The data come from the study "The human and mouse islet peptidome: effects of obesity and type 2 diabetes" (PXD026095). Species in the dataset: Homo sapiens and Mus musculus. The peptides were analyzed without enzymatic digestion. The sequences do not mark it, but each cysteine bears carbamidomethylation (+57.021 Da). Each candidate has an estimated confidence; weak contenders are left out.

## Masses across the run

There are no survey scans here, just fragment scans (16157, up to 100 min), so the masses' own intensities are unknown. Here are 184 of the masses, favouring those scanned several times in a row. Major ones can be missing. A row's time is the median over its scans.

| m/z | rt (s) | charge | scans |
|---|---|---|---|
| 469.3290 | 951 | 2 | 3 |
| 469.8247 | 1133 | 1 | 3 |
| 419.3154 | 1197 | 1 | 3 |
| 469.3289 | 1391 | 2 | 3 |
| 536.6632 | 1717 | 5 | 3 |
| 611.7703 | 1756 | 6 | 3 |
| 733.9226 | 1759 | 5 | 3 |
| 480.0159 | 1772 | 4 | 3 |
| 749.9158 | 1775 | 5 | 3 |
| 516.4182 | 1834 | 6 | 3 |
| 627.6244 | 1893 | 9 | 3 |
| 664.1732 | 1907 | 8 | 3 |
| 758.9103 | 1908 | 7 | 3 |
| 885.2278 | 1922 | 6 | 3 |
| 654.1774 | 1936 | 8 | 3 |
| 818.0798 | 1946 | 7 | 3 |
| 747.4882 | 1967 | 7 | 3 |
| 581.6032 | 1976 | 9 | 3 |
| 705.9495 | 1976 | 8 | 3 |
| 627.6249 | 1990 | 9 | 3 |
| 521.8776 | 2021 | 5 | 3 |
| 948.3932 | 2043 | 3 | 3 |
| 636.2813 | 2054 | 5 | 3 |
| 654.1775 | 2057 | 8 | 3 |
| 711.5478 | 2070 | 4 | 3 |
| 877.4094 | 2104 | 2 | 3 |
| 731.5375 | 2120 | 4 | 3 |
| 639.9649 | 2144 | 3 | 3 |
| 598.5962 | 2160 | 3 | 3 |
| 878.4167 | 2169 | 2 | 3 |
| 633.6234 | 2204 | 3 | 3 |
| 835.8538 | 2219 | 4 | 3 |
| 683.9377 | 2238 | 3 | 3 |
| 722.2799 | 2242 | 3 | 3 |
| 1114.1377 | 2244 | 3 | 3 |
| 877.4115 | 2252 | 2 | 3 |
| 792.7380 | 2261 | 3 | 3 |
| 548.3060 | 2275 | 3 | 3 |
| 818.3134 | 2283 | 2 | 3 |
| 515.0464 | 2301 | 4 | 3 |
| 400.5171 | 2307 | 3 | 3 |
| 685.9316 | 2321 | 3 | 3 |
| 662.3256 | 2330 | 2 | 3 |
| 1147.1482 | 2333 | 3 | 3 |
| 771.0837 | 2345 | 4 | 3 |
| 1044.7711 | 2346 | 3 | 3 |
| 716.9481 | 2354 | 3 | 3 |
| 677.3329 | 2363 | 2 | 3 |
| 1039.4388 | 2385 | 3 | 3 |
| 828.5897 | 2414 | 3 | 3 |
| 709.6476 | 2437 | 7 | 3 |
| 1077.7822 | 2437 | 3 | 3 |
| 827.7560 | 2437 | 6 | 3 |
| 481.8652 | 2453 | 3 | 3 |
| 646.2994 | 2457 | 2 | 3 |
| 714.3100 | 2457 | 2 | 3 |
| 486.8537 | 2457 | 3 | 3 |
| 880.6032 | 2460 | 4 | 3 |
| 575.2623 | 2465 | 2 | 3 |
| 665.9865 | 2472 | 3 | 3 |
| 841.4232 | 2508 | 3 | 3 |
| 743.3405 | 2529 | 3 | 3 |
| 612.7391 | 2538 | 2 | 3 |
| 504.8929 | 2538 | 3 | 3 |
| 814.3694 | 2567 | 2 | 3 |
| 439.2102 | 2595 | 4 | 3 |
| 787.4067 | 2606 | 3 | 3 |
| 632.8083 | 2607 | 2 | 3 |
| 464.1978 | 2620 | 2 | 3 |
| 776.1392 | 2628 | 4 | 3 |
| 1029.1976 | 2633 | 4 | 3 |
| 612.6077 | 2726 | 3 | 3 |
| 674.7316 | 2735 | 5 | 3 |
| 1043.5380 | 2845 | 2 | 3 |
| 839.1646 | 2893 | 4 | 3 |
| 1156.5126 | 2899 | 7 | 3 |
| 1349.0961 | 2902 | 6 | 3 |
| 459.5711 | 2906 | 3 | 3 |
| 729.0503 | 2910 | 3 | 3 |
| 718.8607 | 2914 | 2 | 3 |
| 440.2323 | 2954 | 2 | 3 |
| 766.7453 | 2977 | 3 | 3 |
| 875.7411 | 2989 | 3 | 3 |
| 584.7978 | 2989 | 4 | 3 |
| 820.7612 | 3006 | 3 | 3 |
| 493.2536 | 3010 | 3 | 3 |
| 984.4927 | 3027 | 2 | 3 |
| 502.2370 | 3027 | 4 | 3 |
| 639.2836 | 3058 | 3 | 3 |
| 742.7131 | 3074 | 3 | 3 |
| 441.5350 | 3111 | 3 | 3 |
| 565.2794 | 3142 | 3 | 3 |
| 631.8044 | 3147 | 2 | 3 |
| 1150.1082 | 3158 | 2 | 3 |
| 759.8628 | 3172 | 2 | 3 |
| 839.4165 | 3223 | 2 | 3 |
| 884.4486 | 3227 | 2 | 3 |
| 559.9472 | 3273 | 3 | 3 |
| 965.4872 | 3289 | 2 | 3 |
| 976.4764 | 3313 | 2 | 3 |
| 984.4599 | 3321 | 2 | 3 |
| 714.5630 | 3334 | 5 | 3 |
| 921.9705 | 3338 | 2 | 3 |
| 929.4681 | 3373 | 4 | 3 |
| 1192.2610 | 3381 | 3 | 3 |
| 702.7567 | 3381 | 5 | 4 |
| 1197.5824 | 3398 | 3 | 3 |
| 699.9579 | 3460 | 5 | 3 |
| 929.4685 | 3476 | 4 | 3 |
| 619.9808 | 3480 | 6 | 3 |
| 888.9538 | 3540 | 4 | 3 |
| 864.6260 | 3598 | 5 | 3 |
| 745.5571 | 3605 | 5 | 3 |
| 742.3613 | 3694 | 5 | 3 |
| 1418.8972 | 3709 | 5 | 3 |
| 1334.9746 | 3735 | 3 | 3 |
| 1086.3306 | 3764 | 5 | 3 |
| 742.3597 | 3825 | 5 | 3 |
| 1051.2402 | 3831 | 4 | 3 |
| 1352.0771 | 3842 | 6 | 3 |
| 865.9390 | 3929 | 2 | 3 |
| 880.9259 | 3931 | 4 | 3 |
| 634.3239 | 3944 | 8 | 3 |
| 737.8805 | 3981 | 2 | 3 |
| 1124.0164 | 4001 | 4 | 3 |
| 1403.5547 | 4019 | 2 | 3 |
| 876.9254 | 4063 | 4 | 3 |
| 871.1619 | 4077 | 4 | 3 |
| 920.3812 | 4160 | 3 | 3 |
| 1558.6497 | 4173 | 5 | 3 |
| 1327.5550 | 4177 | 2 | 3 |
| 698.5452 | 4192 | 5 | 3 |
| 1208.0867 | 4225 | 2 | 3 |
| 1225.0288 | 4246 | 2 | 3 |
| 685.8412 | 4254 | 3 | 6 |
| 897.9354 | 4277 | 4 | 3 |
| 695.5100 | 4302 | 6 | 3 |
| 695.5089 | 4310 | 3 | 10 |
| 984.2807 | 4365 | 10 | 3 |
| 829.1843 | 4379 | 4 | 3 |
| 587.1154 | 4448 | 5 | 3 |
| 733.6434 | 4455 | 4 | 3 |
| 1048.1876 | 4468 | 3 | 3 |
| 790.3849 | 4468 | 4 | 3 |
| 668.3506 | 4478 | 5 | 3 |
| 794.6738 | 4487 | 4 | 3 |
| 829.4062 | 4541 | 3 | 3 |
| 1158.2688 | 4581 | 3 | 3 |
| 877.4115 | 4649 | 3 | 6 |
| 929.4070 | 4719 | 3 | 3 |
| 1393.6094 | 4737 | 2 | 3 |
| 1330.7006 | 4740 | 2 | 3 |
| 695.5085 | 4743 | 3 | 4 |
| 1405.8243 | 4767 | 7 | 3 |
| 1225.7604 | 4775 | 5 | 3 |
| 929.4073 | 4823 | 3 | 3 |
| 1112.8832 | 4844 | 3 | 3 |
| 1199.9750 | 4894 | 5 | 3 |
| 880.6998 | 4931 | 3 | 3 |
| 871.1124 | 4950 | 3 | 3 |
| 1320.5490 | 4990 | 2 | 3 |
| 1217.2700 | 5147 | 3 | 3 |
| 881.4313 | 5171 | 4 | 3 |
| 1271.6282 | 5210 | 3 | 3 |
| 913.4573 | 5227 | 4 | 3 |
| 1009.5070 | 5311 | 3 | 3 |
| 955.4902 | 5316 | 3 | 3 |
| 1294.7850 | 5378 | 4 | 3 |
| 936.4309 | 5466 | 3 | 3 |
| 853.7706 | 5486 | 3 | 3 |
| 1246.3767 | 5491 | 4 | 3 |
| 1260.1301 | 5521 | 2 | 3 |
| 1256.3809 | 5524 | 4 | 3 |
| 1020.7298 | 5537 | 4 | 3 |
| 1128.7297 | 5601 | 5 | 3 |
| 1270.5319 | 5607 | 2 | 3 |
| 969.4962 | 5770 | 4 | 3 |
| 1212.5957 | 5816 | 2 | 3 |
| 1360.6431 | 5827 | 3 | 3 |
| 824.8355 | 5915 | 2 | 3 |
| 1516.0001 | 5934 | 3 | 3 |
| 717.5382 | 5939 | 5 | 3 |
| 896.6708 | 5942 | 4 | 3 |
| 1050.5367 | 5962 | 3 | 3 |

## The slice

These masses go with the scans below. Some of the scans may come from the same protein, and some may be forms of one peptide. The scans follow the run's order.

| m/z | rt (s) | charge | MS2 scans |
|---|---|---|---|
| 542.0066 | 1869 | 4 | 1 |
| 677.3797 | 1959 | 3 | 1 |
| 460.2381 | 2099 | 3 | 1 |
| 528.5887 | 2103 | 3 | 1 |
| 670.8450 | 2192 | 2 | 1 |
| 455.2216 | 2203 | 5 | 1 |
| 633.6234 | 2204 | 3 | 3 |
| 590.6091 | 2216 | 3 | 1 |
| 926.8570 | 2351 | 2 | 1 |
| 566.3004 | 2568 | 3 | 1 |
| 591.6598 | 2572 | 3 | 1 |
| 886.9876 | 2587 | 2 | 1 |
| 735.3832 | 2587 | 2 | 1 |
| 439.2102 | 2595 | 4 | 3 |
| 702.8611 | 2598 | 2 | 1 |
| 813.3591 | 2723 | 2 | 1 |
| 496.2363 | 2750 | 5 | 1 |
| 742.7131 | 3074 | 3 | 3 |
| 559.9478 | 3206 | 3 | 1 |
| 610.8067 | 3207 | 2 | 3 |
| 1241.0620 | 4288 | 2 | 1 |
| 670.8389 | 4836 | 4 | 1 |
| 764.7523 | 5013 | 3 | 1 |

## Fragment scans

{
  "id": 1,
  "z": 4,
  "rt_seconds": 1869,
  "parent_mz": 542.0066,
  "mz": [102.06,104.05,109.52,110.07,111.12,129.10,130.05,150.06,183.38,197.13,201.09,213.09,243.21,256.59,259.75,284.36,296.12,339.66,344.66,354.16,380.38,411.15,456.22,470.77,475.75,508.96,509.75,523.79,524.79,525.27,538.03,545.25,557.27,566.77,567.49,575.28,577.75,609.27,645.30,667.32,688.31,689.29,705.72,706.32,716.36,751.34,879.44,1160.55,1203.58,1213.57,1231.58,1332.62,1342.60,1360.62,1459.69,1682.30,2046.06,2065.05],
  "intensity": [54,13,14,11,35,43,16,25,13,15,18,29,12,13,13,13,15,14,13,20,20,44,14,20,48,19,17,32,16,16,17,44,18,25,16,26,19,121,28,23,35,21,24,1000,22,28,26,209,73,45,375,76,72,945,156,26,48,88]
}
Annotation: 150.06 (y1+ +M), 609.27 (y5+), 706.32 (y6+ +P), 296.12 (b3+ +[Gln->pyro-Glu]-QSP), 411.15 (b4+ +D), 545.25 (b10++), 1160.55 (b11+ +A), 1231.58 (b12+ +A), 1360.62 (b13+ +E), 1459.69 (b14+ +V), 688.31 (y6-H2O+), 689.29 (y6-NH3+), 344.66 (y6-H2O++), 1213.57 (b12-H2O+), 1203.58 (a12+), 1332.62 (a13+), 197.13 (internal VP), 201.09 (internal AE), 213.09 (internal PD), 456.22 (internal PSRD), 557.27 (internal PSRDT), 102.06 (E immonium), 104.05 (M immonium), 110.07 (H immonium)
Best candidate: [Gln->pyro-Glu]-QSPDAKHRDAAAEVPSRDTM
Probability correct: 99%
From: Chromogranin-A (Chga, P26339, Mus musculus)

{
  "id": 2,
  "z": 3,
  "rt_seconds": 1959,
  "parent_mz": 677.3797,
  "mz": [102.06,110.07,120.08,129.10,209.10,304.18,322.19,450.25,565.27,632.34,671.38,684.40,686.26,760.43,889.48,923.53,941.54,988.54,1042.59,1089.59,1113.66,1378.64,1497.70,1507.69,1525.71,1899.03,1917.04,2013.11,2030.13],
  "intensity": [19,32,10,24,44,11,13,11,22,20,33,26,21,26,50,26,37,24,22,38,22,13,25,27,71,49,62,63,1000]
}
Annotation: 632.34 (y5+), 760.43 (y6+ +K), 889.48 (y7+ +E), 988.54 (y8+ +V), 1089.59 (y9+ +T), 1917.04 (y16+), 684.40 (b6+), 941.54 (b8+ +KE), 1042.59 (b9+ +T), 1899.03 (b16+), 923.53 (b8-H2O+), 671.38 (prec-H2O+++), 2030.13 (prec+), 102.06 (E immonium)
Best candidate: LRAITEKETVEKERQSI
Probability correct: 99%
From: Secretogranin-3 (Scg3, P47867, Mus musculus)

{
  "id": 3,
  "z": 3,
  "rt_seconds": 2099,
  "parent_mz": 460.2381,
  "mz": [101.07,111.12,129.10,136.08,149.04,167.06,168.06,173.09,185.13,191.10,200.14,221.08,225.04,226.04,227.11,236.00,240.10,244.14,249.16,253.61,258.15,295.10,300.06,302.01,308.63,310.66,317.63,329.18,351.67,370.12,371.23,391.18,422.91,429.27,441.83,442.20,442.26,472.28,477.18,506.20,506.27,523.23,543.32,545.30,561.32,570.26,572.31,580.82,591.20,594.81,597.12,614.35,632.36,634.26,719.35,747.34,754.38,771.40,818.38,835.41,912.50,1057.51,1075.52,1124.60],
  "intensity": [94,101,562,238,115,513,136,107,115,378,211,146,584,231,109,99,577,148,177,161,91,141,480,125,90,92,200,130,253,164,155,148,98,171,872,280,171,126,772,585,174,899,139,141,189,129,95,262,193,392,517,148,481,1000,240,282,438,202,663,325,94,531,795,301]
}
Annotation: 191.10 (y2+ +TA), 561.32 (y5+ +KEL), 632.36 (y6+ +A), 244.14 (b2+ +SR), 391.18 (b3+ +M[Oxidation]), 506.20 (b4+ +D), 253.61 (b4++), 634.26 (b5+ +Q), 317.63 (b5++), 747.34 (b6+ +L), 818.38 (b7+ +A), 1075.52 (b9+ +KE), 594.81 (b10++ +L), 173.09 (y2-H2O+), 543.32 (y5-H2O+), 614.35 (y6-H2O+), 227.11 (b2-NH3+), 442.20 (b4-CH4SO+), 570.26 (b5-CH4SO+), 308.63 (b5-H2O++), 754.38 (b7-CH4SO+), 1057.51 (b9-H2O+), 1124.60 (b10-CH4SO+), 719.35 (a6+), 329.18 (internal AKE), 371.23 (internal KEL), 442.26 (internal LAKE), 472.28 (internal KELT), 101.07 (Q immonium)
Best candidate: SRM[Oxidation]DQLAKELTA
Probability correct: 99%
From: Chromogranin-A (Chga, P26339, Mus musculus)

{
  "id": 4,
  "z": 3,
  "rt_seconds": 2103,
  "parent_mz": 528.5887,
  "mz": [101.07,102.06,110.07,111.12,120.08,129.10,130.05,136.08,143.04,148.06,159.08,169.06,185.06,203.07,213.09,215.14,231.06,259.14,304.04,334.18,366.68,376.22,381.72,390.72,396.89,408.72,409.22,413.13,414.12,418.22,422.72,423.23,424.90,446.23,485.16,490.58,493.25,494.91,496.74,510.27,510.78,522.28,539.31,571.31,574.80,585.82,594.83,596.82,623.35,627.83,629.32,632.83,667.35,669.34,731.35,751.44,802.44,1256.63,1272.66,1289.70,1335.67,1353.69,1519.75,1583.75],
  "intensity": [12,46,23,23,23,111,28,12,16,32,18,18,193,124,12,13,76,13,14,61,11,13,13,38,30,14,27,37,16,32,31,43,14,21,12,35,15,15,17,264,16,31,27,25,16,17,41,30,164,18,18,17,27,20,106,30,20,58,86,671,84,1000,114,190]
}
Annotation: 423.23 (y3+ +FRT), 510.27 (y4+ +S), 623.35 (y5+ +L), 751.44 (y6+ +K), 376.22 (y6++), 493.25 (y8++ +SM[Oxidation]), 571.31 (y9++ +R), 1256.63 (y10+ +D), 1353.69 (y11+ +P), 231.06 (b2+ +DD), 102.06 (y1-H2O+), 259.14 (y2-NH3+), 539.31 (y9-CH4SO++), 1289.70 (y11-CH4SO+), 1335.67 (y11-H2O+), 203.07 (a2+), 1583.75 (prec+), 213.09 (internal DP), 731.35 (internal PDRSM[Oxidation]K), 120.08 (F immonium)
Best candidate: DDPDRSM[Oxidation]KLSFRT
Probability correct: 99%
From: Chromogranin-A (Chga, P26339, Mus musculus)

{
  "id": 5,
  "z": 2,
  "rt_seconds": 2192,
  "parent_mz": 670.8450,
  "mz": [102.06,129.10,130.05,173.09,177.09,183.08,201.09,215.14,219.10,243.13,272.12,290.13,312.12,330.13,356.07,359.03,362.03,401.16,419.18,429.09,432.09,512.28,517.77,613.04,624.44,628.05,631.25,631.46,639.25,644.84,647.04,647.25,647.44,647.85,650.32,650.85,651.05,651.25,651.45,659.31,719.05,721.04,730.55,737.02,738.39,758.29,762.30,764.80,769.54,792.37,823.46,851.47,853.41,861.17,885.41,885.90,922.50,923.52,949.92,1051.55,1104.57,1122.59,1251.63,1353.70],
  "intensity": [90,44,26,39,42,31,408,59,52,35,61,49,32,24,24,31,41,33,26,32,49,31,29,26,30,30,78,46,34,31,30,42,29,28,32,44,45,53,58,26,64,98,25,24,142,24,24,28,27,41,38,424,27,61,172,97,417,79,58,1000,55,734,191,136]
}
Annotation: 219.10 (y2+ +EA), 290.13 (y3+ +A), 419.18 (y4+ +E), 738.39 (b6+), 851.47 (b7+ +I), 922.50 (b8+ +A), 1051.55 (b9+ +E), 1122.59 (b10+ +A), 1251.63 (b11+ +E), 201.09 (y2-H2O+), 272.12 (y3-H2O+), 401.16 (y4-H2O+), 517.77 (b9-NH3++), 1104.57 (b10-H2O+), 312.12 (internal EAE-H2O), 330.13 (internal EAE), 102.06 (E immonium), 923.52 (b8+ isotope)
Best candidate: RPLNEQIAEAEA
Probability correct: 99%
From: Secretogranin-3 (Scg3, P47867, Mus musculus)

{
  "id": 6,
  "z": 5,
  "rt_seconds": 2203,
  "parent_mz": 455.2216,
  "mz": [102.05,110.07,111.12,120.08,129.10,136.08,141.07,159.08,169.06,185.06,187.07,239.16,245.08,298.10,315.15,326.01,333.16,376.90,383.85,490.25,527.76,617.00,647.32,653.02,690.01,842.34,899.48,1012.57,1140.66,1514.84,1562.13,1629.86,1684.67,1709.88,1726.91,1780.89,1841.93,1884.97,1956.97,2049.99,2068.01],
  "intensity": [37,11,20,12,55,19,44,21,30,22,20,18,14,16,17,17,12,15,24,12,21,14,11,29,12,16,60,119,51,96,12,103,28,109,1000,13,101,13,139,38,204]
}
Annotation: 899.48 (y7+), 1012.57 (y8+ +L), 1140.66 (y9+ +K), 1514.84 (y12+ +RSM), 1629.86 (y13+ +D), 1726.91 (y14+ +P), 1841.93 (y15+ +D), 1956.97 (y16+ +D), 187.07 (b2+ +EG), 1709.88 (y14-NH3+), 2068.01 (y17-H2O+), 169.06 (b2-H2O+), 298.10 (b3-H2O+), 102.05 (a1+), 159.08 (a2+), 245.08 (internal ED), 120.08 (F immonium), 136.08 (Y immonium)
Best candidate: EGEDDPDRSMKLSFRTRAY-[Amidated]
Probability correct: 99%
From: Chromogranin-A (Chga, P26339, Mus musculus)

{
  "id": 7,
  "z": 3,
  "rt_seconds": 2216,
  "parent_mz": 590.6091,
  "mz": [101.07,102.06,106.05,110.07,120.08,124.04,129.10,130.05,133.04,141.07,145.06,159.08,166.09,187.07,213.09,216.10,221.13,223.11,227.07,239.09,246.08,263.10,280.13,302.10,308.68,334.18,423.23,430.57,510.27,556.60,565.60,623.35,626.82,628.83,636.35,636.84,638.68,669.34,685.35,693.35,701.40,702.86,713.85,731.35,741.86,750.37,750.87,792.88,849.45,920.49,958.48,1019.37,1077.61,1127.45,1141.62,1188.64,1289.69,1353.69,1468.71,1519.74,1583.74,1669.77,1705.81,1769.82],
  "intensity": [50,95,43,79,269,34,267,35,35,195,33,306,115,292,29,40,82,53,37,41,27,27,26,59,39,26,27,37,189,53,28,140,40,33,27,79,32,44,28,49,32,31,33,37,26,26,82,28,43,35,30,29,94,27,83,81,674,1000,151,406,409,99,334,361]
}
Relative to scan 4, this peptide measures about 186.06 Da heavier. The peaks in common include that scan's y3+, y4+, y5+ and y11+.
Annotation: 423.23 (y3+ +FRT), 510.27 (y4+ +S), 623.35 (y5+ +L), 1141.62 (y9+), 628.83 (y10++ +D), 1353.69 (y11+ +P), 1468.71 (y12+ +D), 1583.74 (y13+ +D), 187.07 (b2+ +GE), 302.10 (b3+ +D), 1019.37 (b9+), 102.06 (y1-H2O+), 1077.61 (y9-CH4SO+), 1289.69 (y11-CH4SO+), 1519.74 (y13-CH4SO+), 159.08 (a2+), 1769.82 (prec+), 213.09 (internal DP), 731.35 (internal PDRSM[Oxidation]K), 120.08 (F immonium)
Best candidate: GEDDPDRSM[Oxidation]KLSFRT
Probability correct: 99%
From: Chromogranin-A (Chga, P26339, Mus musculus)

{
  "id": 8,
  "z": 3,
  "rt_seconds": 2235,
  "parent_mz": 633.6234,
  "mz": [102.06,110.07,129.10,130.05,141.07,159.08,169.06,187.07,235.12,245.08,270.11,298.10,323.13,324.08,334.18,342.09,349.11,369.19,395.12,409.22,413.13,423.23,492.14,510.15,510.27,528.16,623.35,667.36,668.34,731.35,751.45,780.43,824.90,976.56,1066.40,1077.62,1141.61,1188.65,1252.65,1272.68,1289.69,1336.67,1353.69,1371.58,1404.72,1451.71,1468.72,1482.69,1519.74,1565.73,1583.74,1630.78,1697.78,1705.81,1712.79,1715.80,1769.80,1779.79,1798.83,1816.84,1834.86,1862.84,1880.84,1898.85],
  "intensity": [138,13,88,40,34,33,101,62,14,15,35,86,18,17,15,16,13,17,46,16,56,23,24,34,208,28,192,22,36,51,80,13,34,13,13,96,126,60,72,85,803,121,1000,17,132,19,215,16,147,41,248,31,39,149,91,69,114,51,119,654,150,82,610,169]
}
Relative to scan 7, this peptide measures about 129.04 Da heavier. Recurring here: scan 7's y3+, y4+, y5+, y9+, y11+, y12+ and y13+.
Annotation: 423.23 (y3+ +FRT), 510.27 (y4+ +S), 623.35 (y5+ +L), 751.45 (y6+ +K), 1141.61 (y9+ +RSM[Oxidation]), 1353.69 (y11+ +PD), 1468.72 (y12+ +D), 1583.74 (y13+ +D), 1712.79 (y14+ +E), 1769.80 (y15+ +G), 187.07 (b2+ +EG), 1779.79 (b15+), 1077.62 (y9-CH4SO+), 1289.69 (y11-CH4SO+), 1336.67 (y11-NH3+), 668.34 (y11-H2O++), 1404.72 (y12-CH4SO+), 1451.71 (y12-NH3+), 1519.74 (y13-CH4SO+), 1565.73 (y13-H2O+), 1705.81 (y15-CH4SO+), 169.06 (b2-H2O+), 298.10 (b3-H2O+), 413.13 (b4-H2O+), 528.16 (b5-H2O+), 1371.58 (b12-H2O+), 1715.80 (b15-CH4SO+), 102.06 (a1+), 159.08 (a2+), 1898.85 (prec+), 245.08 (internal ED), 369.19 (internal PDR), 731.35 (internal PDRSM[Oxidation]K)
Best candidate: EGEDDPDRSM[Oxidation]KLSFRT
Probability correct: 99%
From: Chromogranin-A (Chga, P26339, Mus musculus)

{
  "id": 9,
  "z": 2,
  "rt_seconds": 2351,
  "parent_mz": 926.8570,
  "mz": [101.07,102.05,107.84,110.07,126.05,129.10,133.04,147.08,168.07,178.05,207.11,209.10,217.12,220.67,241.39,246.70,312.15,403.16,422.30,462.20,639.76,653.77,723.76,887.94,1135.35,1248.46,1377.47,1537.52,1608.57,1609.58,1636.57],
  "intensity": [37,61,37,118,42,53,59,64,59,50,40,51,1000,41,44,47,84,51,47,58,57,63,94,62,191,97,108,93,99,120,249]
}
Annotation: 217.12 (y2+ +PT), 1135.35 (b10+), 1248.46 (b11+ +L), 1377.47 (b12+ +E), 1537.52 (b13+ +C), 1636.57 (b14+ +V), 102.05 (y1-H2O+), 1608.57 (a14+), 403.16 (internal LEC), 133.04 (C(cam) immonium), 1609.58 (a14+ isotope)
Best candidate: RCGGCCPDDGLECVPT
Probability correct: 90%
From: Vascular endothelial growth factor B (Vegfb, P49766, Mus musculus)

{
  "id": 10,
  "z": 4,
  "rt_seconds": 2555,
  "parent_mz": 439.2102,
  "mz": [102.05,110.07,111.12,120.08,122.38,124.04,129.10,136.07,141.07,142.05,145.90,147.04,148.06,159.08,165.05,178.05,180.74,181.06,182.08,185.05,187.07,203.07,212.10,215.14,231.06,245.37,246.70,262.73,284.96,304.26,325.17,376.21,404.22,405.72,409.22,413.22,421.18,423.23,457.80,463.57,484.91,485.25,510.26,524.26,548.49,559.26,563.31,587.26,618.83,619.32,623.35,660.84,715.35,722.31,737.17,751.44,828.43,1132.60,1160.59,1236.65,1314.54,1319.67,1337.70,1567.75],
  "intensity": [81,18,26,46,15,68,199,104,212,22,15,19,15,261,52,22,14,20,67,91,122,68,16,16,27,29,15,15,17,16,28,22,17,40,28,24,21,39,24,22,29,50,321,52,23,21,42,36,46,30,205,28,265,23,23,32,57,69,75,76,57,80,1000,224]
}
Relative to scan 7, this peptide measures about 15.99 Da lighter. The peaks in common include that scan's b2+, y3+, y4+ and y5+. Shifted by that mass: scan 7's y11+ to 1337.70, y13+ to 1567.75.
Annotation: 423.23 (y3+ +FRT), 510.26 (y4+ +S), 623.35 (y5+ +L), 751.44 (y6+ +K), 563.31 (y9++ +RSM), 1337.70 (y11+ +PD), 484.91 (y12+++ +D), 1567.75 (y13+ +D), 187.07 (b2+ +GE), 102.05 (y1-H2O+), 1319.67 (y11-H2O+), 660.84 (y11-NH3++), 159.08 (a2+), 203.07 (internal DD-CO), 231.06 (internal DD), 587.26 (internal PDRSM), 715.35 (internal PDRSMK), 120.08 (F immonium), 485.25 (y12+++ isotope)
Best candidate: GEDDPDRSMKLSFRT
Probability correct: 99%
From: Chromogranin-A (Chga, P26339, Mus musculus)

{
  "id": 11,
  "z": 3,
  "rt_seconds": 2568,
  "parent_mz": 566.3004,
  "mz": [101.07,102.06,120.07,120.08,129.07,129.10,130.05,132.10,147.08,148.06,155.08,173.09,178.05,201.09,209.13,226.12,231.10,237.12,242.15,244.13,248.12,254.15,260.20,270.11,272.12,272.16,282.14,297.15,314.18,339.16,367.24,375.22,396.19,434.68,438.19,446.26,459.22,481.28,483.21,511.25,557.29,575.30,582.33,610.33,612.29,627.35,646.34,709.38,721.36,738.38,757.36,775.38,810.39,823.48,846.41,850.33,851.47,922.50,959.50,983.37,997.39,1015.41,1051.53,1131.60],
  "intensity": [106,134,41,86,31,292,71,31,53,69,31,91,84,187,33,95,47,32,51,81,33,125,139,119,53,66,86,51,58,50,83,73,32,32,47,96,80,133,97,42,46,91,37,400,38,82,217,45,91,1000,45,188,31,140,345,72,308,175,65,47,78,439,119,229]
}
Against scan 5, this peptide measures about 356.20 Da heavier. Recurring here: that scan's b6+, b7+ and b8+. Moved by the same mass: scan 5's y2+ to 575.30 (y5+ here), y3+ to 646.34 (y6+ here), y4+ to 775.38 (y7+ here).
Annotation: 132.10 (y1+ +I), 260.20 (y2+ +K), 375.22 (y3+ +D), 446.26 (y4+ +A), 575.30 (y5+ +E), 646.34 (y6+ +A), 775.38 (y7+ +E), 846.41 (y8+ +A), 959.50 (y9+ +I), 367.24 (b3+ +RPL), 481.28 (b4+ +N), 610.33 (b5+ +E), 738.38 (b6+ +Q), 851.47 (b7+ +I), 922.50 (b8+ +A), 557.29 (y5-H2O+), 757.36 (y7-H2O+), 297.15 (b5-NH3++), 721.36 (b6-NH3+), 582.33 (a5+), 823.48 (a7+), 173.09 (internal AE-CO), 201.09 (internal AE), 242.15 (internal QI), 244.13 (internal DK), 272.12 (internal AEA), 101.07 (Q immonium), 102.06 (E immonium)
Best candidate: RPLNEQIAEAEADKI
Probability correct: 99%
From: Secretogranin-3 (Scg3, P47867, Mus musculus)

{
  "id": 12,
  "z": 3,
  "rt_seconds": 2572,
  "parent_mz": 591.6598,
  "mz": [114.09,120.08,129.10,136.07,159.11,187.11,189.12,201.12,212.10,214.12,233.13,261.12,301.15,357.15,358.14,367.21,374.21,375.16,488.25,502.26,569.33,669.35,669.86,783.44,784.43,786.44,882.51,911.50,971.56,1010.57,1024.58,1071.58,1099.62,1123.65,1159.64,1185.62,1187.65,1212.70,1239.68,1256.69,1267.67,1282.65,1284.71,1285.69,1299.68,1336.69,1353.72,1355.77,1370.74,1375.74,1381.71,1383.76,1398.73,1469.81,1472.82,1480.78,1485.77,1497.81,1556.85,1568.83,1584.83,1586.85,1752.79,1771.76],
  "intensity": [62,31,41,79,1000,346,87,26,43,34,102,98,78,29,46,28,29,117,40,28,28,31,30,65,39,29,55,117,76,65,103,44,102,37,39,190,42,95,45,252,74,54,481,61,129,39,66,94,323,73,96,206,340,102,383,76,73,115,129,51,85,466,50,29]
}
Annotation: 189.12 (y2+ +VA), 786.44 (y7+), 971.56 (y9+ +GK), 1099.62 (y10+ +Q), 1212.70 (y11+ +L), 1375.74 (y12+ +Y), 1472.82 (y13+ +P), 1586.85 (y14+ +N), 187.11 (b2+ +SV), 301.15 (b3+ +N), 1256.69 (b11+), 1485.77 (b13+ +DN), 1584.83 (b14+ +V), 1568.83 (y14-H2O+), 1239.68 (b11-NH3+), 1353.72 (b12-H2O+), 159.11 (a2+), 1556.85 (a14+), 212.10 (internal NP), 214.12 (internal VN), 233.13 (internal PY-CO), 261.12 (internal PY), 374.21 (internal PYL), 375.16 (internal NPY), 488.25 (internal NPYL), 502.26 (internal PYLQ), 136.07 (Y immonium)
Best candidate: SVNPYLQGKRLDNVVA
Probability correct: 99%
From: Neuroendocrine protein 7B2 (Scg5, P12961, Mus musculus)

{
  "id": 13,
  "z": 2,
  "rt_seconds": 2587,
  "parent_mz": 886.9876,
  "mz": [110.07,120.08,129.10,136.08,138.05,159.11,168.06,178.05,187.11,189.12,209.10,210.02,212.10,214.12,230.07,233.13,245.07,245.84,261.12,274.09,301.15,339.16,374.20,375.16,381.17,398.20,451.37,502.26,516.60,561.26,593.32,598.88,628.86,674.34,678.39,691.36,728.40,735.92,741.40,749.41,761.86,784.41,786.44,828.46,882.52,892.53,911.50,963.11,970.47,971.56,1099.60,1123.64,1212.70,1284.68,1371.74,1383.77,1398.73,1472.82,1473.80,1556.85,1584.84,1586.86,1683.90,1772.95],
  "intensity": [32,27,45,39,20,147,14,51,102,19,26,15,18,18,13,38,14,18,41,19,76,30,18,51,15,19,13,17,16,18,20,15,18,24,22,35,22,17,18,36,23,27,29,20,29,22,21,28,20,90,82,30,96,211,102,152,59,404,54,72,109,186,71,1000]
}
The same neutral mass as scan 12, in a different charge state and at about the same time. Shared peaks include scan 12's b14+, y2+, y7+, y9+, y10+, y11+, y13+ and y14+.
Annotation: 189.12 (y2+ +VA), 786.44 (y7+), 971.56 (y9+ +GK), 1099.60 (y10+ +Q), 1212.70 (y11+ +L), 1472.82 (y13+ +PY), 1586.86 (y14+ +N), 187.11 (b2+ +SV), 301.15 (b3+ +N), 398.20 (b4+ +P), 561.26 (b5+ +Y), 674.34 (b6+ +L), 628.86 (b11++), 1371.74 (b12+ +D), 1584.84 (b14+ +NV), 1683.90 (b15+ +V), 728.40 (y13-NH3++), 381.17 (b4-NH3+), 159.11 (a2+), 1556.85 (a14+), 1772.95 (prec+), 212.10 (internal NP), 214.12 (internal VN), 230.07 (internal DN), 233.13 (internal PY-CO), 261.12 (internal PY), 374.20 (internal PYL), 375.16 (internal NPY), 502.26 (internal PYLQ), 136.08 (Y immonium), 1473.80 (y13+ isotope)
Best candidate: SVNPYLQGKRLDNVVA
Probability correct: 99%
From: Neuroendocrine protein 7B2 (Scg5, P12961, Mus musculus)

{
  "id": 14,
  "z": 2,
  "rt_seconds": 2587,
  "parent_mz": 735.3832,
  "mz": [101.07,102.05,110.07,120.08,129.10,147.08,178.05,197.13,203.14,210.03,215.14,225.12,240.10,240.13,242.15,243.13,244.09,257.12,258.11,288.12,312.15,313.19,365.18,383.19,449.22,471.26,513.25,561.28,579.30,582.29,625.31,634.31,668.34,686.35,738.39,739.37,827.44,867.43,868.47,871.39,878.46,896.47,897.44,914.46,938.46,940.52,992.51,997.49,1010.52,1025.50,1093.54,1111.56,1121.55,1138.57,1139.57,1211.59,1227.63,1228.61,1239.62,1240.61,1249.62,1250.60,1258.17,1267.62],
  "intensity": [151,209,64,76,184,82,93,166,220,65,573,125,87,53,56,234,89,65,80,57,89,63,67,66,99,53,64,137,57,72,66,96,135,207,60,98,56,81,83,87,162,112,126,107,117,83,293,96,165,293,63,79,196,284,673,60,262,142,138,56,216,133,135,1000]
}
Annotation: 203.14 (y2+ +IA), 940.52 (y8+), 1227.63 (y11+ +SAE), 243.13 (b2+ +EL), 686.35 (b6+), 896.47 (b8+ +PL), 1010.52 (b9+ +N), 1139.57 (b10+ +E), 1267.62 (b11+ +Q), 634.31 (b11++), 313.19 (y3-H2O+), 225.12 (b2-H2O+), 312.15 (b3-H2O+), 383.19 (b4-H2O+), 668.34 (b6-H2O+), 878.46 (b8-H2O+), 992.51 (b9-H2O+), 1121.55 (b10-H2O+), 561.28 (b10-H2O++), 1249.62 (b11-H2O+), 1250.60 (b11-NH3+), 625.31 (b11-H2O++), 102.05 (a1+), 215.14 (a2+), 868.47 (a8+), 1111.56 (a10+), 1239.62 (a11+), 240.10 (internal EQ-H2O), 242.15 (internal QI), 244.09 (internal NE), 258.11 (internal EQ), 288.12 (internal SAE), 582.29 (internal PLNEQ), 101.07 (Q immonium), 1228.61 (y11+ isotope), 1240.61 (a11+ isotope)
Best candidate: ELSAERPLNEQIA
Probability correct: 99%
From: Secretogranin-3 (Scg3, P47867, Mus musculus)

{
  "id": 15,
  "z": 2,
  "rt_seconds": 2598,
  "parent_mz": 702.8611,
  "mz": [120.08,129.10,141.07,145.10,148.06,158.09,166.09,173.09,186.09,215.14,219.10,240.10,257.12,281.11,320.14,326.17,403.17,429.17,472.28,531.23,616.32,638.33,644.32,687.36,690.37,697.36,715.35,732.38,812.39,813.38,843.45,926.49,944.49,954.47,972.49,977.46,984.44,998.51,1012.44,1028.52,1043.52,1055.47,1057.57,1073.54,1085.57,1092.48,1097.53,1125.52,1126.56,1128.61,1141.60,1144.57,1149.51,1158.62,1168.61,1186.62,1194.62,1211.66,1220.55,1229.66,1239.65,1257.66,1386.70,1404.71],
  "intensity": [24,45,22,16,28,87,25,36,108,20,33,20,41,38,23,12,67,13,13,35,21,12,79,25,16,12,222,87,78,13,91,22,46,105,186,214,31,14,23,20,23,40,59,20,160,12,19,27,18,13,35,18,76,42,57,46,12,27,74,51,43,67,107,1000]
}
Annotation: 148.06 (y1+ +E), 219.10 (y2+ +A), 320.14 (y3+ +T), 690.37 (y6+ +KEL), 403.17 (b3+ +RMD), 531.23 (b4+ +Q), 644.32 (b5+ +L), 715.35 (b6+ +A), 843.45 (b7+ +K), 972.49 (b8+ +E), 1085.57 (b9+ +L), 1186.62 (b10+ +T), 1257.66 (b11+ +A), 954.47 (b8-H2O+), 1168.61 (b10-H2O+), 1239.65 (b11-H2O+), 616.32 (a5+), 687.36 (a6+), 944.49 (a8+), 1057.57 (a9+), 1158.62 (a10+), 1229.66 (a11+), 1404.71 (prec+), 472.28 (internal KELT)
Best candidate: RMDQLAKELTAE
Probability correct: 99%
From: Chromogranin-A (Chga, P26339, Mus musculus)
Likely co-fragmented peptide: NAAGDPNRESLDF (2+, m/z 703.32): 166.09 (y1+), 186.09 (b2+), 257.12 (b3+), 281.11 (y2+), 429.17 (b5+), 977.46 (y8+), 1012.44 (b10+), 1092.48 (y9+), 1125.52 (b11+), 1149.51 (y10+), 1220.55 (y11+)

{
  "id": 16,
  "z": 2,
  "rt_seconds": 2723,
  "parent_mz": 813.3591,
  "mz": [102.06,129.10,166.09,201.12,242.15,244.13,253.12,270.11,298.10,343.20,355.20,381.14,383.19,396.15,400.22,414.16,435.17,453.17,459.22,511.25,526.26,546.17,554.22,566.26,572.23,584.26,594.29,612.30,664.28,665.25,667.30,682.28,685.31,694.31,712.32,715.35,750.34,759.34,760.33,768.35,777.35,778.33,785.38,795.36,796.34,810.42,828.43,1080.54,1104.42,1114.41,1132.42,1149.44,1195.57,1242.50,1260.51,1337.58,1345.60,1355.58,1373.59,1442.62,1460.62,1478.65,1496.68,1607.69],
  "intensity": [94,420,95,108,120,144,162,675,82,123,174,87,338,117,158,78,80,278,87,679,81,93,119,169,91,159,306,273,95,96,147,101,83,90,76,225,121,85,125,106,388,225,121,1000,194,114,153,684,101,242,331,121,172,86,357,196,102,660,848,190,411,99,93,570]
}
Against scan 6, this peptide measures about 646.37 Da lighter. Moved by the same mass: scan 6's y7+ to 253.12 (y2+ here), y14+ to 1080.54 (y9+ here), y15+ to 1195.57 (y10+ here).
Annotation: 166.09 (y1+ +F), 253.12 (y2+ +S), 1080.54 (y9+), 1195.57 (y10+ +D), 546.17 (b5+), 1132.42 (b10+), 1260.51 (b11+ +K), 1373.59 (b12+ +L), 1460.62 (b13+ +S), 1478.65 (y13-H2O+), 298.10 (b3-H2O+), 1114.41 (b10-H2O+), 1242.50 (b11-H2O+), 1355.58 (b12-H2O+), 1442.62 (b13-H2O+), 102.06 (a1+), 1104.42 (a10+), 1345.60 (a12+), 715.35 (internal PDRSMK)
Best candidate: EGEDDPDRSMKLSF
Probability correct: 99%
From: Chromogranin-A (Chga, P26339, Mus musculus)

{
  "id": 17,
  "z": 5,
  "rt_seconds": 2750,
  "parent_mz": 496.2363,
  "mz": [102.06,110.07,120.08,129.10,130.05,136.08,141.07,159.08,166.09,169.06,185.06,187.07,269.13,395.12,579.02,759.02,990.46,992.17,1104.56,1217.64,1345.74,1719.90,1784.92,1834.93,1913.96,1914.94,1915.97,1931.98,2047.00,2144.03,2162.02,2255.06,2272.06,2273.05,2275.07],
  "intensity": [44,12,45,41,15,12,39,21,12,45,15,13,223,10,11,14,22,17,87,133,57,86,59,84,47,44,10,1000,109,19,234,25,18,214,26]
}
Compared with scan 16, this peptide measures about 851.44 Da heavier. Recurring here: that scan's y1+. Shifted by that mass: that scan's y2+ to 1104.56 (y9+ here), y9+ to 1931.98 (y16+ here), y10+ to 2047.00 (y17+ here).
Annotation: 166.09 (y1+ +F), 1104.56 (y9+), 1217.64 (y10+ +L), 1345.74 (y11+ +K), 1719.90 (y14+ +RSM), 1834.93 (y15+ +D), 1931.98 (y16+ +P), 2047.00 (y17+ +D), 2162.02 (y18+ +D), 187.07 (b2+ +EG), 2255.06 (b19+), 1913.96 (y16-H2O+), 1914.94 (y16-NH3+), 2144.03 (y18-H2O+), 2273.05 (y19-H2O+), 169.06 (b2-H2O+), 102.06 (a1+), 159.08 (a2+), 120.08 (F immonium), 136.08 (Y immonium), 1915.97 (y16-NH3+ isotope)
Best candidate: EGEDDPDRSMKLSFRTRAYGF
Probability correct: 99%
From: Chromogranin-A (Chga, P26339, Mus musculus)

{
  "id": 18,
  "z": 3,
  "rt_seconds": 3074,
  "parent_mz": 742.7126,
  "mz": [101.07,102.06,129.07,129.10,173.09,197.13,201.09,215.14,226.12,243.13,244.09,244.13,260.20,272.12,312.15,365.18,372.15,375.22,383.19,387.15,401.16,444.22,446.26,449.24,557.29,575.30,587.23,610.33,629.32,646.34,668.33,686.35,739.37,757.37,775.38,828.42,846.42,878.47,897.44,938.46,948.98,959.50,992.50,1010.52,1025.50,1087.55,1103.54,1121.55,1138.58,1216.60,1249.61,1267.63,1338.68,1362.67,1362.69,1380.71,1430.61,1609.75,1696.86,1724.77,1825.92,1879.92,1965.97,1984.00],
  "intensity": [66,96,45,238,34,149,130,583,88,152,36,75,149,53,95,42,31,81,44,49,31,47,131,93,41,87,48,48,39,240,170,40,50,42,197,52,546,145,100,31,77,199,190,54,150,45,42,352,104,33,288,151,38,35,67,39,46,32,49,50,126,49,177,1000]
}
Relative to scan 11, the neutral mass is about 529.24 Da heavier. Shared peaks include that scan's y2+, y3+, y4+, y5+, y6+, y7+, y8+ and y9+. Shifted by that mass: scan 11's b4+ to 1010.52 (b9+ here), b6+ to 1267.63 (b11+ here), b7+ to 1380.71 (b12+ here).
Annotation: 260.20 (y2+ +KI), 375.22 (y3+ +D), 446.26 (y4+ +A), 575.30 (y5+ +E), 646.34 (y6+ +A), 775.38 (y7+ +E), 846.42 (y8+ +A), 959.50 (y9+ +I), 1216.60 (y11+ +EQ), 1825.92 (y16+), 948.98 (y17++ +A), 1984.00 (y18+ +S), 992.50 (y18++), 243.13 (b2+ +EL), 686.35 (b6+), 1010.52 (b9+ +PLN), 1267.63 (b11+ +EQ), 1380.71 (b12+ +I), 557.29 (y5-H2O+), 757.37 (y7-H2O+), 1879.92 (y17-NH3+), 1965.97 (y18-H2O+), 312.15 (b3-H2O+), 383.19 (b4-H2O+), 668.33 (b6-H2O+), 878.47 (b8-H2O+), 1121.55 (b10-H2O+), 1249.61 (b11-H2O+), 1362.69 (b12-H2O+), 102.06 (a1+), 215.14 (a2+), 173.09 (internal AE-CO), 201.09 (internal AE), 244.09 (internal NE), 244.13 (internal DK), 272.12 (internal AEA), 372.15 (internal NEQ), 387.15 (internal AEAD), 401.16 (internal AEAE), 444.22 (internal SAER), 101.07 (Q immonium)
Best candidate: ELSAERPLNEQIAEAEADKI
Probability correct: 99%
From: Secretogranin-3 (Scg3, P47867, Mus musculus)

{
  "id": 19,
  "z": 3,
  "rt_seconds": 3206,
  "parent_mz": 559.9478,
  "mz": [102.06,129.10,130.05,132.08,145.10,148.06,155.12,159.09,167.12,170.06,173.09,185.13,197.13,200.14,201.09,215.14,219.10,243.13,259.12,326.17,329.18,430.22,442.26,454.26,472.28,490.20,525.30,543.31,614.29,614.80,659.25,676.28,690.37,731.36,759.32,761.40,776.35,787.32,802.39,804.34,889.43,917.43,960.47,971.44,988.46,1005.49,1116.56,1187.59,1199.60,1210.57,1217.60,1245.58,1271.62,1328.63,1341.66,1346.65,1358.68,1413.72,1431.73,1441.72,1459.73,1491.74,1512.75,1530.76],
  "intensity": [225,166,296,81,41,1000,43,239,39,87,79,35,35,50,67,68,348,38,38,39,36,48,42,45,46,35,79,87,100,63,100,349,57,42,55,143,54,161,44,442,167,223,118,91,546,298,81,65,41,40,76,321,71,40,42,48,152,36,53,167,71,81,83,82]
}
Compared with scan 15, the neutral mass is about 273.11 Da heavier. Shared peaks include scan 15's y1+, y2+ and y6+. Moved by the same mass: scan 15's b3+ to 676.28 (b5+ here), b4+ to 804.34 (b6+ here), b5+ to 917.43 (b7+ here), b6+ to 988.46 (b8+ here), b7+ to 1116.56 (b9+ here).
Annotation: 148.06 (y1+ +E), 219.10 (y2+ +A), 690.37 (y6+), 761.40 (y7+ +A), 1491.74 (y13+), 430.22 (b3+ +WSR), 676.28 (b5+ +MD), 804.34 (b6+ +Q), 917.43 (b7+ +L), 988.46 (b8+ +A), 1116.56 (b9+ +K), 1358.68 (b11+ +EL), 1459.73 (b12+ +T), 1530.76 (b13+ +A), 130.05 (y1-H2O+), 201.09 (y2-H2O+), 787.32 (b6-NH3+), 971.44 (b8-NH3+), 614.80 (b10-NH3++), 1341.66 (b11-NH3+), 1441.72 (b12-H2O+), 1512.75 (b13-H2O+), 776.35 (a6+), 889.43 (a7+), 960.47 (a8+), 1431.73 (a12+), 145.10 (internal TA-CO), 173.09 (internal TA), 185.13 (internal LA), 197.13 (internal LT-H2O), 200.14 (internal AK), 215.14 (internal LT), 243.13 (internal EL), 329.18 (internal AKE), 442.26 (internal LAKE), 472.28 (internal KELT), 490.20 (internal SRMD), 102.06 (E immonium), 159.09 (W immonium)
Best candidate: WSRMDQLAKELTAE
Probability correct: 99%
From: Chromogranin-A (Chga, P26339, Mus musculus)

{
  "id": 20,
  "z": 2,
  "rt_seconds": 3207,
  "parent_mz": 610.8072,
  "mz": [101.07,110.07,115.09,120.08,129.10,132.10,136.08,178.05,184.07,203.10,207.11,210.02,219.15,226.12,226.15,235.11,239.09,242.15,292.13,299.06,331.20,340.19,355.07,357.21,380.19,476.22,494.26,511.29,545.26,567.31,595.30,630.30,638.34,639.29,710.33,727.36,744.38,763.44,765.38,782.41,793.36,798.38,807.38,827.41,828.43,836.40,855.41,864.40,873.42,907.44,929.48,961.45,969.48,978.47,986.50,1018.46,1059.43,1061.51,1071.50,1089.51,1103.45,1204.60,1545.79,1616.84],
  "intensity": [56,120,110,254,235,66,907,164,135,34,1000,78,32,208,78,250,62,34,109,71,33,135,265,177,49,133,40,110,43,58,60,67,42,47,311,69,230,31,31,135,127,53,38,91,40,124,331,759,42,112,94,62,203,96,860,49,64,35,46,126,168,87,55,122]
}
Annotation: 132.10 (y1+ +L), 357.21 (y3+ +PQ), 511.29 (y5+ +PG), 782.41 (y7+ +RD), 929.48 (y8+ +F), 986.50 (y9+ +G), 235.11 (b2+ +AY), 292.13 (b3+ +G), 595.30 (b5+ +FR), 710.33 (b6+ +D), 807.38 (b7+ +P), 864.40 (b8+ +G), 961.45 (b9+ +P), 1089.51 (b10+ +Q), 545.26 (b10++), 242.15 (y2-H2O+), 340.19 (y3-NH3+), 494.26 (y5-NH3+), 765.38 (y7-NH3+), 969.48 (y9-NH3+), 1071.50 (b10-H2O+), 207.11 (a2+), 567.31 (a5+), 836.40 (a8+), 1061.51 (a10+), 226.12 (internal PQ), 380.19 (internal PGPQ), 476.22 (internal GFRD), 101.07 (Q immonium), 120.08 (F immonium), 136.08 (Y immonium)
Best candidate: AYGFRDPGPQL
Probability correct: 99%
From: Chromogranin-A (Chga, P26339, Mus musculus)

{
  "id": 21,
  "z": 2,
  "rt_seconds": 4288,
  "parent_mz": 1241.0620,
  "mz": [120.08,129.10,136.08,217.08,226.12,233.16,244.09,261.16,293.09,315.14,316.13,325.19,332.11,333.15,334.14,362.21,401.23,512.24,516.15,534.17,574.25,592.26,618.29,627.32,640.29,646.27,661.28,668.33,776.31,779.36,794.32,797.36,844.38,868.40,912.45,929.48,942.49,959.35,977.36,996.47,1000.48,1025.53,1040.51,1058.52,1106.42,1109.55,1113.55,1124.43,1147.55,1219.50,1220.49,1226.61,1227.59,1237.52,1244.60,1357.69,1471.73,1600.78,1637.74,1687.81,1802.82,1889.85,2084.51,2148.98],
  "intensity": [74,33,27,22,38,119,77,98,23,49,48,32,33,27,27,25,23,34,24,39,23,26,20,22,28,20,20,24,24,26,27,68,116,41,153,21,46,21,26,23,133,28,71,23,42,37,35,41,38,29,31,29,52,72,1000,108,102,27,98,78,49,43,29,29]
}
Annotation: 333.15 (y2+ +QW), 618.29 (y5+ +GLD), 844.38 (y7+ +PE), 1000.48 (y8+ +R), 1147.55 (y9+ +F), 1244.60 (y10+ +P), 1357.69 (y11+ +L), 1471.73 (y12+ +N), 1600.78 (y13+ +E), 1687.81 (y14+ +S), 1802.82 (y15+ +D), 1889.85 (y16+ +S), 261.16 (b2+ +LF), 362.21 (b3+ +T), 592.26 (b5+ +DD), 794.32 (b7+ +SD), 1124.43 (b10+ +SEN), 1237.52 (b11+ +L), 1637.74 (b14+ +PFR), 2148.98 (b19+), 315.14 (y2-H2O+), 316.13 (y2-NH3+), 1227.59 (y10-NH3+), 574.25 (b5-H2O+), 661.28 (b6-H2O+), 776.31 (b7-H2O+), 1106.42 (b10-H2O+), 1219.50 (b11-H2O+), 1220.49 (b11-NH3+), 233.16 (a2+), 217.08 (internal TD), 244.09 (internal EN), 325.19 (internal NLP), 332.11 (internal TDD), 401.23 (internal PFR), 512.24 (internal PEGLD), 627.32 (internal PFRPE), 640.29 (internal PEGLDQ), 120.08 (F immonium)
Best candidate: LFTDDSDSENLPFRPEGLDQW
Probability correct: 99%
From: Peptide YY (Pyy, Q9EPS2, Mus musculus)

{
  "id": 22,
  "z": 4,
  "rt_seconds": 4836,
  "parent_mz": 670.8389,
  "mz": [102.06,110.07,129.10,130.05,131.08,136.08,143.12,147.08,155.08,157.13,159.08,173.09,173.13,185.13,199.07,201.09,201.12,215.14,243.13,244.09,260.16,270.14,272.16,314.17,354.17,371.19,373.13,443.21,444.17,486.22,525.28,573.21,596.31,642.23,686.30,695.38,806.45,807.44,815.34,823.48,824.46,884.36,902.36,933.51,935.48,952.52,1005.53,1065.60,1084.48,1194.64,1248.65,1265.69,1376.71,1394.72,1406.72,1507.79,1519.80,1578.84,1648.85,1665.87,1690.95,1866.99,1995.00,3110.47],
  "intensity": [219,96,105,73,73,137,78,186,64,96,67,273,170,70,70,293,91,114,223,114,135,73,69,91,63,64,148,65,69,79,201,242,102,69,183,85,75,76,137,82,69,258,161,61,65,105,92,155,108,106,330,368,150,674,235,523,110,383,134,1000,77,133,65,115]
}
Annotation: 147.08 (y1+ +Q), 260.16 (y2+ +L), 525.28 (y4+ +HQ), 596.31 (y5+ +A), 695.38 (y6+ +V), 823.48 (y7+ +K), 952.52 (y8+ +E), 1065.60 (y9+ +L), 1194.64 (y10+ +E), 1265.69 (y11+ +A), 1394.72 (y12+ +E), 1507.79 (y13+ +I), 1578.84 (y14+ +A), 1665.87 (y15+ +S), 1995.00 (y18+ +ESL), 201.09 (b2+ +AE), 444.17 (b4+ +DQ), 573.21 (b5+ +E), 686.30 (b6+ +L), 815.34 (b7+ +E), 902.36 (b8+ +S), 130.05 (y1-NH3+), 243.13 (y2-NH3+), 371.19 (y3-NH3+), 806.45 (y7-NH3+), 935.48 (y8-NH3+), 1248.65 (y11-NH3+), 1376.71 (y12-H2O+), 1648.85 (y15-NH3+), 884.36 (b8-H2O+), 1084.48 (b10-H2O+), 173.09 (a2+), 131.08 (internal SA-CO), 157.13 (internal AI-CO), 159.08 (internal SA), 173.13 (internal SL-CO), 185.13 (internal AI), 201.12 (internal SL), 244.09 (internal DQ), 272.16 (internal LSA), 314.17 (internal AIE), 373.13 (internal EDQ), 443.21 (internal IEAE), 486.22 (internal DQEL), 102.06 (E immonium), 110.07 (H immonium)
Best candidate: AEDQELESLSAIEAELEKVAHQLQ
Probability correct: 99%
From: Chromogranin-A (Chga, P26339, Mus musculus)

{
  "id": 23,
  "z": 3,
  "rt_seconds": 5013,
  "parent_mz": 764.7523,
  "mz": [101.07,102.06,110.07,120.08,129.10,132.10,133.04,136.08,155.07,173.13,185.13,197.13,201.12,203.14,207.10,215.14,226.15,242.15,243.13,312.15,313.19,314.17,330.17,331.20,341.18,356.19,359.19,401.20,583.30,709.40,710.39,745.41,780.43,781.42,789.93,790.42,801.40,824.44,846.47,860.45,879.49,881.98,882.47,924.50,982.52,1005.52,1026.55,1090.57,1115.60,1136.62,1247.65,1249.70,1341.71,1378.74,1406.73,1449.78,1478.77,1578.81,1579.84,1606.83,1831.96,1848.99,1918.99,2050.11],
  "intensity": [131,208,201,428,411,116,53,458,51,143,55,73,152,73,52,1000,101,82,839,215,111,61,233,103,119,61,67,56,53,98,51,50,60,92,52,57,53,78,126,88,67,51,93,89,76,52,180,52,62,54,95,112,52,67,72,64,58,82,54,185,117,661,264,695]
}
Annotation: 132.10 (y1+ +L), 203.14 (y2+ +A), 331.20 (y3+ +Q), 709.40 (y6+ +HQL), 780.43 (y7+ +A), 879.49 (y8+ +V), 1136.62 (y10+ +EK), 1249.70 (y11+ +L), 1378.74 (y12+ +E), 1449.78 (y13+ +A), 1578.81 (y14+ +E), 789.93 (y14++), 846.47 (y15++ +I), 881.98 (y16++ +A), 2050.11 (y19+ +SLS), 243.13 (b2+ +LE), 330.17 (b3+ +S), 1848.99 (b17+), 185.13 (y2-H2O+), 313.19 (y3-H2O+), 314.17 (y3-NH3+), 781.42 (y14-NH3++), 312.15 (b3-H2O+), 583.30 (b6-H2O+), 1831.96 (b17-NH3+), 215.14 (a2+), 173.13 (internal SL-CO), 201.12 (internal SL), 242.15 (internal QL), 359.19 (internal SLSA), 401.20 (internal SAIE), 101.07 (Q immonium), 102.06 (E immonium), 110.07 (H immonium), 790.42 (y14++ isotope), 882.47 (y16++ isotope)
Best candidate: LESLSAIEAELEKVAHQLQAL
Probability correct: 99%
From: Chromogranin-A (Chga, P26339, Mus musculus)

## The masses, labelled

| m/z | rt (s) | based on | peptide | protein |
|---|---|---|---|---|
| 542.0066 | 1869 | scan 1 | [Gln->pyro-Glu]-QSPDAKHRDAAAEVPSRDTM | Chga |
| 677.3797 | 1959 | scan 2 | LRAITEKETVEKERQSI | Scg3 |
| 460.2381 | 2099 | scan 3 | SRM[Oxidation]DQLAKELTA | Chga |
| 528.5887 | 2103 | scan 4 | DDPDRSM[Oxidation]KLSFRT | Chga |
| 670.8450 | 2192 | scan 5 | RPLNEQIAEAEA | Scg3 |
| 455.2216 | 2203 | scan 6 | EGEDDPDRSMKLSFRTRAY-[Amidated] | Chga |
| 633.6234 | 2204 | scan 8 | EGEDDPDRSM[Oxidation]KLSFRT | Chga |
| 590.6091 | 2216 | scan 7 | GEDDPDRSM[Oxidation]KLSFRT | Chga |
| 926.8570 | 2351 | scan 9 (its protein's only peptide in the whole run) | RCGGCCPDDGLECVPT | Vegfb (rests on one peptide) |
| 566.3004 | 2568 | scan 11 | RPLNEQIAEAEADKI | Scg3 |
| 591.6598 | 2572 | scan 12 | SVNPYLQGKRLDNVVA | Scg5 |
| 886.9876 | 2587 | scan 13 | SVNPYLQGKRLDNVVA | Scg5 |
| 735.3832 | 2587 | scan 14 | ELSAERPLNEQIA | Scg3 |
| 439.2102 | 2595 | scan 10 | GEDDPDRSMKLSFRT | Chga |
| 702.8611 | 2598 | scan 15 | RMDQLAKELTAE | Chga |
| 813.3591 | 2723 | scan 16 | EGEDDPDRSMKLSF | Chga |
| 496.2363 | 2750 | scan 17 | EGEDDPDRSMKLSFRTRAYGF | Chga |
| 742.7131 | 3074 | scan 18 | ELSAERPLNEQIAEAEADKI | Scg3 |
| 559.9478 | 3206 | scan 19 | WSRMDQLAKELTAE | Chga |
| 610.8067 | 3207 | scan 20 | AYGFRDPGPQL | Chga |
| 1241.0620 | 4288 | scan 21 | LFTDDSDSENLPFRPEGLDQW | Pyy |
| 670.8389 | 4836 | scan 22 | AEDQELESLSAIEAELEKVAHQLQ | Chga |
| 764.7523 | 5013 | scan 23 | LESLSAIEAELEKVAHQLQAL | Chga |

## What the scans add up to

- Scans 1, 3, 4, 6, 7, 8, 10, 15, 16, 17, 19, 20, 22 and 23: 13 peptides of Chromogranin-A (Chga, P26339, Mus musculus). These scans cover residues 131-150, 358-371, 375-402 and 435-460 of its 463 residues.
- Scans 2, 5, 11, 14 and 18: 5 peptides of Secretogranin-3 (Scg3, P47867, Mus musculus). These scans cover residues 38-57 and 81-97 of its 471 residues.